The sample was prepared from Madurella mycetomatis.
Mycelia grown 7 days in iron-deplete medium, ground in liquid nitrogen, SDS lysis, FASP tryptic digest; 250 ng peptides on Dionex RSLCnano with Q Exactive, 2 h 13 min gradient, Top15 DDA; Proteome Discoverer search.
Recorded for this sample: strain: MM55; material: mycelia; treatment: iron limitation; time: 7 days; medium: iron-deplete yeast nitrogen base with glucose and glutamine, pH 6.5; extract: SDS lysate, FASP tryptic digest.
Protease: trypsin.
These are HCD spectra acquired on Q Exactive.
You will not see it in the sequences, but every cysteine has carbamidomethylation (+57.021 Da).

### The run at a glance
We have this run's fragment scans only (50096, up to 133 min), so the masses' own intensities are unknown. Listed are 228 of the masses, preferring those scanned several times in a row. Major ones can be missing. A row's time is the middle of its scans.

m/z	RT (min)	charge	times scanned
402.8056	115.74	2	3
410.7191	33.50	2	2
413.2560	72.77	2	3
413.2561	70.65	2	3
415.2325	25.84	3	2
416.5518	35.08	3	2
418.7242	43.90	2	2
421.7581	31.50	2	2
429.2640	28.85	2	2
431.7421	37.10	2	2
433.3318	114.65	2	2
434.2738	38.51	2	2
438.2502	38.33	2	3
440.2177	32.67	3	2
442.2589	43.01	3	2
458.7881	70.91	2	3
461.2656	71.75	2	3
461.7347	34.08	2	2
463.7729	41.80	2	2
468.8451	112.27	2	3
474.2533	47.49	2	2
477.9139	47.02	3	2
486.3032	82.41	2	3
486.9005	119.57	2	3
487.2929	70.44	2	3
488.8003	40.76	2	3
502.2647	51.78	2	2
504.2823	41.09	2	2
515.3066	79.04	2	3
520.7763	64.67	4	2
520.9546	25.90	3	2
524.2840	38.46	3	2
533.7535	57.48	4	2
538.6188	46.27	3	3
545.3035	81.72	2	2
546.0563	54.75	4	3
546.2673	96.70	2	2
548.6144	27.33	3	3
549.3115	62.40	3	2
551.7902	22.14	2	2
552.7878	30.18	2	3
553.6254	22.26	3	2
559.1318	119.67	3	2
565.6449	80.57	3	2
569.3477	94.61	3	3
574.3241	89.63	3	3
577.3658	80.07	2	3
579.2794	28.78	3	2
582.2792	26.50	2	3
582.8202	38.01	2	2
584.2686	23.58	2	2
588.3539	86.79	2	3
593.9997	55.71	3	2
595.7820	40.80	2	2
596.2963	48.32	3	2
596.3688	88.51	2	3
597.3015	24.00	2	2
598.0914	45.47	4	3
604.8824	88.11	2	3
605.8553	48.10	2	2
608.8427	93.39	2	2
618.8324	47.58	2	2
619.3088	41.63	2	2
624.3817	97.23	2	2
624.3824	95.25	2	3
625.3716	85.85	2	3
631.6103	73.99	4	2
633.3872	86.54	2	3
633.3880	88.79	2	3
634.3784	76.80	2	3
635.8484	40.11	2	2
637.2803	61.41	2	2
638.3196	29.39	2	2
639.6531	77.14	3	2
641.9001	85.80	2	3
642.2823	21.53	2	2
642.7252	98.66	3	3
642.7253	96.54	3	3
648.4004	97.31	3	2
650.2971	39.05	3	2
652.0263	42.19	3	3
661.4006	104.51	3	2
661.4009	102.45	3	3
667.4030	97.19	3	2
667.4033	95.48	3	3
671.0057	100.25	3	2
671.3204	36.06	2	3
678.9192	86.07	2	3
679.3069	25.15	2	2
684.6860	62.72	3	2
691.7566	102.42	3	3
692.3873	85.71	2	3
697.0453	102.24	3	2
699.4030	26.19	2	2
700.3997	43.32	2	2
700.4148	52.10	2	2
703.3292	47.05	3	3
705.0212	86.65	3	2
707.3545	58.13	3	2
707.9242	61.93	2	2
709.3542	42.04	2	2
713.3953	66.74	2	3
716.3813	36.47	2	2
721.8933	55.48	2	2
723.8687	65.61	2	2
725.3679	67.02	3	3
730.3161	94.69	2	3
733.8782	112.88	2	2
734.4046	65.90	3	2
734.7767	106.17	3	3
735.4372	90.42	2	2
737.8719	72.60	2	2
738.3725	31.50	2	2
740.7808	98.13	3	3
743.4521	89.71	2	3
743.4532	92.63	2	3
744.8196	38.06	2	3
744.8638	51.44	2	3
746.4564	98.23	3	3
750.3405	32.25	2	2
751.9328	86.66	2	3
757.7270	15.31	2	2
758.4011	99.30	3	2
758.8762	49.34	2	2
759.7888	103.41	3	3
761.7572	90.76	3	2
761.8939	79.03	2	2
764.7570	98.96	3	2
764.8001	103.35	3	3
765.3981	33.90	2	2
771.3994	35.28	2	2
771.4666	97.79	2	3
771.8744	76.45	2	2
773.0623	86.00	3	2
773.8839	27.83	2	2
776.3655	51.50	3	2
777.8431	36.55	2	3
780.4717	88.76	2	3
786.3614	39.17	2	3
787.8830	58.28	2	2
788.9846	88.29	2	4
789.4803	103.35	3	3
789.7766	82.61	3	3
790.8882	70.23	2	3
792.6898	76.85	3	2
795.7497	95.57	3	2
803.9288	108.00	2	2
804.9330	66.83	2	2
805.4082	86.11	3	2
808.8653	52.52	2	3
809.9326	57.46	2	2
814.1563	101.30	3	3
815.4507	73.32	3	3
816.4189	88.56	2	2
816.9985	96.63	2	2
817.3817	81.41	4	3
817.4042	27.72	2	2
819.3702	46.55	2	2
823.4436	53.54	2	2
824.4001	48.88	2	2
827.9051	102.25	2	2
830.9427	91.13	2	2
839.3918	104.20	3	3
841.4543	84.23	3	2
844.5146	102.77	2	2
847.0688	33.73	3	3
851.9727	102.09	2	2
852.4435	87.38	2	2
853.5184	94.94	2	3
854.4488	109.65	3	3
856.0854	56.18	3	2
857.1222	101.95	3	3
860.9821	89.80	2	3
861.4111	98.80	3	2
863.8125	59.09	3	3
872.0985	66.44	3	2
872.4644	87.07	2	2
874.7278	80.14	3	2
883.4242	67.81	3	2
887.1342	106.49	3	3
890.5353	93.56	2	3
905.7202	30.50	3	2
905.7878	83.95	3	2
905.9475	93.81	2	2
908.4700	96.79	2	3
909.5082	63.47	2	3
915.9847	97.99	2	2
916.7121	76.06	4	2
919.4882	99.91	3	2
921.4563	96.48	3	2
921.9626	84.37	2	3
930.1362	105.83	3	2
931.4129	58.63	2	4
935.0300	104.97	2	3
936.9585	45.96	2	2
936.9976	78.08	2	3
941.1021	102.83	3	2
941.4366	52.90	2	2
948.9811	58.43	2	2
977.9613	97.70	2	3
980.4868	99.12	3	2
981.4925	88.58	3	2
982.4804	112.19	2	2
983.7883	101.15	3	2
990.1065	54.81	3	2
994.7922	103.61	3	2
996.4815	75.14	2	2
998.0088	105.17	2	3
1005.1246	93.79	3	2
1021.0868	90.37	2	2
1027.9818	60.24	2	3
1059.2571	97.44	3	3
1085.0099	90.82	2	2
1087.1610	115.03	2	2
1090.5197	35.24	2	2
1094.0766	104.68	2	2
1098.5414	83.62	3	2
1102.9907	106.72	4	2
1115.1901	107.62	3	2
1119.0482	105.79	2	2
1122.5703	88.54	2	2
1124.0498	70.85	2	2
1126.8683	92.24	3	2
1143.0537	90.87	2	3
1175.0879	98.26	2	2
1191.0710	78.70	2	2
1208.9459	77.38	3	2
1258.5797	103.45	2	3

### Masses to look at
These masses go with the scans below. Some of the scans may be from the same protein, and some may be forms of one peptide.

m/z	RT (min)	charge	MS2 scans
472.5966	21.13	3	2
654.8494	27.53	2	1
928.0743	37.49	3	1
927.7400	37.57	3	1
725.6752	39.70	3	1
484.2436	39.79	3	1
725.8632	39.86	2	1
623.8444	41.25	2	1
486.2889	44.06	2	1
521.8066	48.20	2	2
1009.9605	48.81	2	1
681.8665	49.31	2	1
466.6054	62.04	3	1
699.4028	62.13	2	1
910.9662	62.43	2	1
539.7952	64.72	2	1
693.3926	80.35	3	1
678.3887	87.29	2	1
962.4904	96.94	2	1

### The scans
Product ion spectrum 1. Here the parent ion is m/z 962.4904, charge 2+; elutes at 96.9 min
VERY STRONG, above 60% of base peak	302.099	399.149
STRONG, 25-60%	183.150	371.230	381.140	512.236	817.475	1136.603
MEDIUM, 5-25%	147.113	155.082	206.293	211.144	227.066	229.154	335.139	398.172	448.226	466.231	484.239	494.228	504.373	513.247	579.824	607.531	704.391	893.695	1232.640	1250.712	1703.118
Peak labels: 147.113: y1; 704.391: y6; 817.475: y7; 1136.603: y10; 302.099: b3; 399.149: b4; 512.236: b5; 371.230: y3-NH3; 1232.640: y11-NH3; 227.066: b2-H2O; 381.140: b4-H2O; 494.228: b5-H2O; 484.239: a5; 155.082: int. GP; 183.150: int. PL-CO; 211.144: int. PL
Sequences that fit:
  [+42.0106]-SDGPLYLGFDLSTQQLK, probability 90%
From: xylulokinase (MMYC01_202587, A0A175W557)

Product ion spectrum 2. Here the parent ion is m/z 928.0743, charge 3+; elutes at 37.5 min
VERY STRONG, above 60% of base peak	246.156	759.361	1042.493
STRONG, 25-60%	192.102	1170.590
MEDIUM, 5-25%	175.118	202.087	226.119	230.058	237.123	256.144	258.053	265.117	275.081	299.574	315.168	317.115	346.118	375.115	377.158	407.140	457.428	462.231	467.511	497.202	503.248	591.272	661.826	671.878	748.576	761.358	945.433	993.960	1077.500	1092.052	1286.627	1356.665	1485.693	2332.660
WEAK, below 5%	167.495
Peak labels: 175.118: y1; 246.156: y2; 462.231: y4; 591.272: y5; 759.361: y7; 945.433: y8; 1042.493: y9; 1170.590: y10; 1356.665: y12; 1485.693: y13; 265.117: b2; 1077.500: y20-H2O(2+); 407.140: b3-H2O; 237.123: a2; 275.081: int. CN; 315.168: int. ADK; 346.118: int. CNA; 375.115: int. DGSD
Sequences that fit:
  YTCNAADGSDLQEADKPWPAETDAR isolated at M+1, probability 85%
From: xylulokinase (MMYC01_202587, A0A175W557)

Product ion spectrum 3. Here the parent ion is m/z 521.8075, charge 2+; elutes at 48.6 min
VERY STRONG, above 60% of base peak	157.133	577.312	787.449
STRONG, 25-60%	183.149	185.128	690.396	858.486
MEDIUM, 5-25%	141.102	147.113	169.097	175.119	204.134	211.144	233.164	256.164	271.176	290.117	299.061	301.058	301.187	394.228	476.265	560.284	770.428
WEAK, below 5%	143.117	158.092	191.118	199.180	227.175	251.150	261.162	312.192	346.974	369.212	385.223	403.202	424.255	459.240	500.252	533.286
Peak labels: 175.119: y1; 476.265: y4; 577.312: y5; 690.396: y6; 787.449: y7; 394.228: y7(2+); 858.486: y8; 185.128: b2; 256.164: b3; 158.092: y1-NH3; 271.176: y2-NH3; 459.240: y4-NH3; 560.284: y5-NH3; 770.428: y7-NH3; 385.223: y7-H2O(2+); 157.133: a2; 141.102: int. AP-CO; 169.097: int. AP; 183.149: int. PI-CO; 211.144: int. PI; 290.117: int. TGM; 312.192: int. PIT; 369.212: int. PITG; 403.202: int. ITGM; 500.252: int. PITGM
Sequences that fit:
  AIAPITGMLR, probability 99%
From: Cytochrome c oxidase subunit 9, mitochondrial (MMYC01_202652, A0A175WCQ1)

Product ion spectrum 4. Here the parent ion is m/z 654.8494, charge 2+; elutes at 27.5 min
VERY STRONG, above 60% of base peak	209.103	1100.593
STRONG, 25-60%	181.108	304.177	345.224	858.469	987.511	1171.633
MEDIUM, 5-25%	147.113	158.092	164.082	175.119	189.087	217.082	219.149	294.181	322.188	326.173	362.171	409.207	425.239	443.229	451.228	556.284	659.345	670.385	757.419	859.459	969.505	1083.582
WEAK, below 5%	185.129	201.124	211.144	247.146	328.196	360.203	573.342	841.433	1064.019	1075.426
Peak labels: 175.119: y1; 345.224: y3; 670.385: y6; 757.419: y7; 858.469: y8; 987.511: y9; 1100.593: y10; 1171.633: y11; 209.103: b2; 322.188: b3; 451.228: b4; 158.092: y1-NH3; 328.196: y3-NH3; 443.229: y4-NH3; 969.505: y9-H2O; 304.177: b3-H2O; 181.108: a2; 185.129: int. AL; 189.087: int. TS; 211.144: int. PL; 326.173: int. PLD; 425.239: int. PLDV
Sequences that fit:
  HALETSPLDVAR, probability 99%
From: xylulokinase (MMYC01_202587, A0A175W557)

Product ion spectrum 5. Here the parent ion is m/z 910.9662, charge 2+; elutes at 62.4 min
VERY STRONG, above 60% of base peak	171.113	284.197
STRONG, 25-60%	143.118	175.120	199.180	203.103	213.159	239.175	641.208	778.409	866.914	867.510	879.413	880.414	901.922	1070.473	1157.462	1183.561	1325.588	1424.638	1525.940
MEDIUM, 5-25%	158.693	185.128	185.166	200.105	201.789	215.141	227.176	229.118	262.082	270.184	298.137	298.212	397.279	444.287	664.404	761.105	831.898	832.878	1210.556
Peak labels: 778.409: y7; 1210.556: y11; 1325.588: y12; 1424.638: y13; 171.113: b2; 284.197: b3; 397.279: b4; 143.118: a2; 298.212: int. AIL
Sequences that fit:
  VAILVDDMADTCGTLVK, probability 90%
From: ribose-phosphate diphosphokinase (MMYC01_207347, A0A175VX90)

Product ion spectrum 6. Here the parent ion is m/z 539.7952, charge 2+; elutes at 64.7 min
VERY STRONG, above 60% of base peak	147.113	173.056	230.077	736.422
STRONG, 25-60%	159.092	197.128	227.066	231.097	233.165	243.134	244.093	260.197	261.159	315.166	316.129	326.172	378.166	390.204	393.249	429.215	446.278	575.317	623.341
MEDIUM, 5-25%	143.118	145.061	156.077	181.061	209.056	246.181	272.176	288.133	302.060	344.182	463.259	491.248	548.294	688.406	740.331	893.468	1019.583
Peak labels: 147.113: y1; 246.181: y2; 393.249: y3; 623.341: y5; 736.422: y6; 173.056: b2; 230.077: b3; 145.061: a2; 326.172: int. LTE-H2O; 344.182: int. LTE; 378.166: int. TEF; 491.248: int. LTEF
Sequences that fit:
  DGGILTEFVK, probability 90%
From: WD repeat-containing protein 70 (MMYC01_201166, A0A175WFF9)

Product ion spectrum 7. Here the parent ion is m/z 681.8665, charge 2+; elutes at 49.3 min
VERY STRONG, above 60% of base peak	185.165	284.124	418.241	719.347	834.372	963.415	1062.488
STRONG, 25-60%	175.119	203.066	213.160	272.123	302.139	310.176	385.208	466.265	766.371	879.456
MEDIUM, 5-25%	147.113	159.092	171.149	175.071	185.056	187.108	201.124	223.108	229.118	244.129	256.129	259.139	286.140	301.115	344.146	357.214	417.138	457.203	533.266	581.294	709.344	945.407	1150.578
Peak labels: 147.113: y1; 310.176: y2; 466.265: y4; 581.294: y5; 709.344: y7; 766.371: y8; 879.456: y9; 1150.578: y12; 213.160: b2; 385.208: b4; 185.165: a2; 357.214: a4; 272.123: int. GDV; 286.140: int. IGD; 301.115: int. GGAD
Sequences that fit:
  VIGDVLGGADGVYK, probability 99%
From: xylulokinase (MMYC01_202587, A0A175W557)
Further peaks fit a co-eluting peptide: DSVVEDWDAATR, charge 2, m/z 682.31; its peaks: 175.119: y1; 203.066: b2; 418.241: y4; 533.266: y5; 719.347: y6; 834.372: y7; 963.415: y8; 1062.488: y9

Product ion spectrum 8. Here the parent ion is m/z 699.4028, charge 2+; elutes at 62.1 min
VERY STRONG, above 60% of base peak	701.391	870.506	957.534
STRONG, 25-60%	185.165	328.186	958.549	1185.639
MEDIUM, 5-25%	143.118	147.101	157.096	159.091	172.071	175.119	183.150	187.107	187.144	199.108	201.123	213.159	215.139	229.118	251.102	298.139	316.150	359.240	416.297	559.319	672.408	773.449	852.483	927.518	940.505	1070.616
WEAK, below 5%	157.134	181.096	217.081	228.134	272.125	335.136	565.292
Peak labels: 175.119: y1; 359.240: y3; 559.319: y5; 672.408: y6; 773.449: y7; 870.506: y8; 957.534: y9; 1070.616: y10; 1185.639: y11; 213.159: b2; 328.186: b3; 940.505: y9-NH3; 185.165: a2; 181.096: int. PT-H2O; 187.144: int. TI-CO; 199.108: int. PT; 201.123: int. IS; 215.139: int. TI; 229.118: int. ID; 272.125: int. AEA; 298.139: int. DIS-H2O; 316.150: int. DIS
Sequences that fit:
  VIDISPTIAEAIR, probability 99%
From: ribose-phosphate diphosphokinase (MMYC01_207347, A0A175VX90)

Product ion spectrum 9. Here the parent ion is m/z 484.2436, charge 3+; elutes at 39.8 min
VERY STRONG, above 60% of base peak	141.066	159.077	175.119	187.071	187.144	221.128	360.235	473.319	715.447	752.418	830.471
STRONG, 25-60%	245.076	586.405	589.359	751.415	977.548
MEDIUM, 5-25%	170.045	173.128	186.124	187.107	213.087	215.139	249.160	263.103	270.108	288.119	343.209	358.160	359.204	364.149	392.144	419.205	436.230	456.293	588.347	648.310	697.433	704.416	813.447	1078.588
Peak labels: 175.119: y1; 360.235: y3; 473.319: y4; 586.405: y5; 715.447: y6; 830.471: y7; 977.548: y8; 1078.588: y9; 187.071: b2; 343.209: y3-NH3; 456.293: y4-NH3; 697.433: y6-H2O; 813.447: y7-NH3; 159.077: a2; 186.124: int. GK; 245.076: int. DE; 263.103: int. FD; 270.108: int. GET-H2O; 288.119: int. GET; 358.160: int. DEL; 364.149: int. TFD; 392.144: int. FDE
Sequences that fit:
  GEGETFDELIGKR, probability 99%
From: xylulokinase (MMYC01_202587, A0A175W557)

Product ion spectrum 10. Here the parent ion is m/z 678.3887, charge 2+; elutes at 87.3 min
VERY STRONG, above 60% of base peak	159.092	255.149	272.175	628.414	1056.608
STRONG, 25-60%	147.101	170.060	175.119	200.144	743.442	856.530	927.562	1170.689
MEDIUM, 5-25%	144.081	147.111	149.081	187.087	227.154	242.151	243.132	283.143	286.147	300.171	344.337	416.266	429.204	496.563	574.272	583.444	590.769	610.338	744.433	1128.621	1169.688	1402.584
Peak labels: 175.119: y1; 416.266: y3; 628.414: y5; 743.442: y6; 856.530: y7; 927.562: y8; 1056.608: y9; 1169.688: y10; 300.171: b2; 272.175: a2; 242.151: int. LQ; 243.132: int. LE; 159.092: immonium W
Sequences that fit:
  WLEALDLVLQR, probability 99%
From: xylulokinase (MMYC01_202587, A0A175W557)

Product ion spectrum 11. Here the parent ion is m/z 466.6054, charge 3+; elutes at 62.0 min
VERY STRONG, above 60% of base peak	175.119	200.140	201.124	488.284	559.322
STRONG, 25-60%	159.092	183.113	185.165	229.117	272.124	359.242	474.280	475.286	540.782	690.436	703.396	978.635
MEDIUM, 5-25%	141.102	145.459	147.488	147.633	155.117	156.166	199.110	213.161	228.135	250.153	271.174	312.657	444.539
Same neutral mass as scan 8, at another charge and at about the same time. Recurring here: scan 8's b2, y1, y3 and y5.
Peak labels: 175.119: y1; 359.242: y3; 488.284: y4; 559.322: y5; 213.161: b2; 271.174: y2-NH3; 185.165: a2; 272.124: int. AEA
Sequences that fit:
  VIDISPTIAEAIR, probability 90%
From: ribose-phosphate diphosphokinase (MMYC01_207347, A0A175VX90)

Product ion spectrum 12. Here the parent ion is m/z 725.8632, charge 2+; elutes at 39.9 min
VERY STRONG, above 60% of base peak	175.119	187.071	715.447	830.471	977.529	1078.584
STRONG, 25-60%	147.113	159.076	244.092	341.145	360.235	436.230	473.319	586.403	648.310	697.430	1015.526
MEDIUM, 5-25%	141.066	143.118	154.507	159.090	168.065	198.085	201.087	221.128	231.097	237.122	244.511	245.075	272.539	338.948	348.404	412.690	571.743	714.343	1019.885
Same neutral mass as scan 9, at another charge and at about the same time. The peaks in common include scan 9's y1, y3, y4, y5, y6, y7, y8 and y9.
Peak labels: 175.119: y1; 360.235: y3; 473.319: y4; 586.403: y5; 715.447: y6; 830.471: y7; 977.529: y8; 1078.584: y9; 187.071: b2; 244.092: b3; 697.430: y6-H2O; 159.076: a2; 231.097: int. ET; 245.075: int. DE
Sequences that fit:
  GEGETFDELIGKR, probability 99%
From: xylulokinase (MMYC01_202587, A0A175W557)

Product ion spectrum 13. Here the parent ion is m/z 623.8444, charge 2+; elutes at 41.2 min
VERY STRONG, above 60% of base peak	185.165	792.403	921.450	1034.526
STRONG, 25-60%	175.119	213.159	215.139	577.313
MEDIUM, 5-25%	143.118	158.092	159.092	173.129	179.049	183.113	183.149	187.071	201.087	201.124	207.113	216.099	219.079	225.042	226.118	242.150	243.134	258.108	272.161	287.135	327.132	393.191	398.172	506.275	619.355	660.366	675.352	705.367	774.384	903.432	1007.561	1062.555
Peak labels: 175.119: y1; 393.191: y3; 506.275: y4; 577.313: y5; 705.367: y6; 792.403: y7; 921.450: y8; 1034.526: y9; 213.159: b2; 158.092: y1-NH3; 774.384: y7-H2O; 903.432: y8-H2O; 185.165: a2; 173.129: int. LS-CO; 183.113: int. LS-H2O; 201.124: int. LS; 215.139: int. IE-CO; 216.099: int. SQ; 219.079: int. SM; 243.134: int. IE; 272.161: int. ALS; 287.135: int. SQA
Sequences that fit:
  VIIESQALSMR, probability 99%
From: xylulokinase (MMYC01_202587, A0A175W557)

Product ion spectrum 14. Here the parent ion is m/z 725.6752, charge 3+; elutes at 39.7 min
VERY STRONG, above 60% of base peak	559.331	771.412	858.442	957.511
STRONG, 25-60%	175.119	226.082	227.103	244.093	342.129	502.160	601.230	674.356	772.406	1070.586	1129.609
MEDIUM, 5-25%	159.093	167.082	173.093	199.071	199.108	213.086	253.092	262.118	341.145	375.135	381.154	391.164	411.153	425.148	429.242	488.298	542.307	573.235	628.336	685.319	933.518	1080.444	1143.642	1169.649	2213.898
Peak labels: 175.119: y1; 488.298: y5; 559.331: y6; 674.356: y7; 771.412: y8; 858.442: y9; 957.511: y10; 1070.586: y11; 244.093: b2; 391.164: b3; 542.307: y6-NH3; 226.082: b2-H2O; 199.108: int. PE-CO; 213.086: int. PD; 227.103: int. PE; 262.118: int. NF; 341.145: int. NPE; 342.129: int. PED; 375.135: int. DCV; 502.160: int. PEDC; 601.230: int. PEDCV
Sequences that fit:
  ENFNPEDCVIVSPDAGGAKR, probability 99%
From: ribose-phosphate diphosphokinase (MMYC01_207347, A0A175VX90)

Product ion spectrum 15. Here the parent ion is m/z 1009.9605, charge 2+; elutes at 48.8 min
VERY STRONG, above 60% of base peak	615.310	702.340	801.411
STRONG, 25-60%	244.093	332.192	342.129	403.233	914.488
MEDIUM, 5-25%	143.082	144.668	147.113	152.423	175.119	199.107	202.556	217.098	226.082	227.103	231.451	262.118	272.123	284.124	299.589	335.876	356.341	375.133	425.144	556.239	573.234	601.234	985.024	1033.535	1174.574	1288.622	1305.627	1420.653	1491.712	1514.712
Against scan 14, this peptide measures about 156.10 Da lighter. Recurring here: scan 14's b2. Moved by the same mass: that scan's y5 to 332.192 (y4 here), y6 to 403.233 (y5 here), y8 to 615.310 (y7 here), y9 to 702.340 (y8 here), y10 to 801.411 (y9 here).
Peak labels: 147.113: y1; 332.192: y4; 403.233: y5; 615.310: y7; 702.340: y8; 801.411: y9; 914.488: y10; 1288.622: y13; 1514.712: y15; 244.093: b2; 226.082: b2-H2O; 199.107: int. PE-CO; 227.103: int. PE; 262.118: int. NF; 284.124: int. PDA; 342.129: int. PED; 375.133: int. DCV
Sequences that fit:
  ENFNPEDCVIVSPDAGGAK, probability 99%
From: ribose-phosphate diphosphokinase (MMYC01_207347, A0A175VX90)

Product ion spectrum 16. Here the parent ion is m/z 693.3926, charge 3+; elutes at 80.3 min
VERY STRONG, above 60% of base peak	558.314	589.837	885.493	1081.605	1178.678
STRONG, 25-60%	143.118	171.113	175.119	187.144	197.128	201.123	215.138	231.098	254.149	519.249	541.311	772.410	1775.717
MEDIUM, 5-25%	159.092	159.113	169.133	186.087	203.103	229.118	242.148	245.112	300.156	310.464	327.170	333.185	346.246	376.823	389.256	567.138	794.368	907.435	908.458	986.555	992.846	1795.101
Peak labels: 175.119: y1; 558.314: y4; 772.410: y6; 885.493: y7; 1081.605: y9; 541.311: y9(2+); 1178.678: y10; 589.837: y10(2+); 171.113: b2; 242.148: b3; 143.118: a2; 169.133: int. PV-CO; 187.144: int. TI-CO; 197.128: int. PV; 203.103: int. TT; 215.138: int. TI; 231.098: int. TE
Sequences that fit:
  GLATTITELPPVLVDHVFR, probability 90%
From: Ribosome quality control complex subunit 2 (MMYC01_210419, A0A175VPA2)

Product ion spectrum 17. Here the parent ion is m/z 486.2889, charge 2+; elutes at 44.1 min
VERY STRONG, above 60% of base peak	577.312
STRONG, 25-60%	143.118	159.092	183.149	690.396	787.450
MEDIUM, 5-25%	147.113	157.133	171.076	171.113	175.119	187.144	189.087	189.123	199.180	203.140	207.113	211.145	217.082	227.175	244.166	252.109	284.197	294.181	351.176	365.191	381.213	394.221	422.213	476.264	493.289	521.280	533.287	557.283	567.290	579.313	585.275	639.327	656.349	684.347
Relative to scan 3, the neutral mass is about 71.04 Da lighter. Shared peaks include that scan's y1, y4, y5, y6 and y7.
Peak labels: 175.119: y1; 476.264: y4; 577.312: y5; 690.396: y6; 787.450: y7; 157.133: a2
Sequences that fit:
  IAPITGMLR, probability 99%
From: Cytochrome c oxidase subunit 9, mitochondrial (MMYC01_202652, A0A175WCQ1)

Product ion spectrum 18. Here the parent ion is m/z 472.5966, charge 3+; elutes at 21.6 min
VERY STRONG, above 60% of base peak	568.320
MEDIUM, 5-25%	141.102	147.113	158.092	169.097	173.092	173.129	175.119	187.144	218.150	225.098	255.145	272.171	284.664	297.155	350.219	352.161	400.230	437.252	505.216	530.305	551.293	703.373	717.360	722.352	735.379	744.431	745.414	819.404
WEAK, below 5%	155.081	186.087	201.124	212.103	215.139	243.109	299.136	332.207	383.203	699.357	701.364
Peak labels: 175.119: y1; 272.171: y2; 400.230: y3; 568.320: y5; 284.664: y5(2+); 350.219: b3; 437.252: b4; 735.379: b8; 158.092: y1-NH3; 255.145: y2-NH3; 383.203: y3-NH3; 551.293: y5-NH3; 332.207: b3-H2O; 141.102: int. PA-CO; 155.081: int. PG; 169.097: int. PA; 173.129: int. SL-CO; 201.124: int. SL; 212.103: int. PGG; 225.098: int. HS; 297.155: int. PAQ; 299.136: int. SPGG
Sequences that fit:
  LVHSPGGSLPAQPR, probability 99%
From: xylulokinase (MMYC01_202587, A0A175W557)

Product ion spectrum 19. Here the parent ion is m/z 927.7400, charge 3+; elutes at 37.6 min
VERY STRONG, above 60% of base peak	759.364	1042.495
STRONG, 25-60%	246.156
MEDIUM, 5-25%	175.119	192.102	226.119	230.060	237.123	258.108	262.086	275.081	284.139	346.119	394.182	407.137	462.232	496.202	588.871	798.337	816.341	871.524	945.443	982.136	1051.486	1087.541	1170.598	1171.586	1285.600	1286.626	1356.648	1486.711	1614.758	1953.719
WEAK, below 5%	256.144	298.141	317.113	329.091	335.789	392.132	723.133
Peak labels: 175.119: y1; 246.156: y2; 462.232: y4; 759.364: y7; 945.443: y8; 1042.495: y9; 1170.598: y10; 1356.648: y12; 407.137: b3-H2O; 237.123: a2; 256.144: int. PW-CO; 258.108: int. QE; 262.086: int. TC; 275.081: int. CN; 284.139: int. PW; 298.141: int. PAE; 346.119: int. CNA
Sequences that fit:
  YTCNAADGSDLQEADKPWPAETDAR, probability 90%
From: xylulokinase (MMYC01_202587, A0A175W557)

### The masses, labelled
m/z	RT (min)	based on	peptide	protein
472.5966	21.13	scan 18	LVHSPGGSLPAQPR	xylulokinase (A0A175W557)
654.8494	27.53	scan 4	HALETSPLDVAR	xylulokinase (A0A175W557)
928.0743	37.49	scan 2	YTCNAADGSDLQEADKPWPAETDAR isolated at M+1	xylulokinase (A0A175W557)
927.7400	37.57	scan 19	YTCNAADGSDLQEADKPWPAETDAR	xylulokinase (A0A175W557)
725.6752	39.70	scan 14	ENFNPEDCVIVSPDAGGAKR	ribose-phosphate diphosphokinase (A0A175VX90)
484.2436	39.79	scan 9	GEGETFDELIGKR	xylulokinase (A0A175W557)
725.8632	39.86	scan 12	GEGETFDELIGKR	xylulokinase (A0A175W557)
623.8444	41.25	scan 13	VIIESQALSMR	xylulokinase (A0A175W557)
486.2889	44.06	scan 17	IAPITGMLR	Cytochrome c oxidase subunit 9, mitochondrial (A0A175WCQ1)
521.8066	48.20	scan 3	AIAPITGMLR	Cytochrome c oxidase subunit 9, mitochondrial (A0A175WCQ1)
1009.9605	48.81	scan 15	ENFNPEDCVIVSPDAGGAK	ribose-phosphate diphosphokinase (A0A175VX90)
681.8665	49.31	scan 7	VIGDVLGGADGVYK	xylulokinase (A0A175W557)
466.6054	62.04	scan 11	VIDISPTIAEAIR	ribose-phosphate diphosphokinase (A0A175VX90)
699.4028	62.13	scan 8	VIDISPTIAEAIR	ribose-phosphate diphosphokinase (A0A175VX90)
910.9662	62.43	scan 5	VAILVDDMADTCGTLVK	ribose-phosphate diphosphokinase (A0A175VX90)
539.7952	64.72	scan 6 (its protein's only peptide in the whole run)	DGGILTEFVK	WD repeat-containing protein 70 (A0A175WFF9) (rests on one peptide)
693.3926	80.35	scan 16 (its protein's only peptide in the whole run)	GLATTITELPPVLVDHVFR	Ribosome quality control complex subunit 2 (A0A175VPA2) (rests on one peptide)
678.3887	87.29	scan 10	WLEALDLVLQR	xylulokinase (A0A175W557)
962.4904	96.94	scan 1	[+42.0106]-SDGPLYLGFDLSTQQLK	xylulokinase (A0A175W557)

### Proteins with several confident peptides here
- Scans 1, 2, 4, 7, 9, 10, 12, 13, 18 and 19: 8 peptides of xylulokinase (MMYC01_202587, A0A175W557). These scans cover residues 2-18, 66-76, 371-382, 409-444, 450-463, 480-493 and 516-528 of its 1073 residues.
- Scans 3 and 17: 2 peptides of Cytochrome c oxidase subunit 9, mitochondrial (MMYC01_202652, A0A175WCQ1). These scans cover residues 2-11 of its 61 residues.
- Scans 5, 8, 11, 14 and 15: 4 peptides of ribose-phosphate diphosphokinase (MMYC01_207347, A0A175VX90). These scans cover residues 163-182, 220-236 and 294-306 of its 323 residues.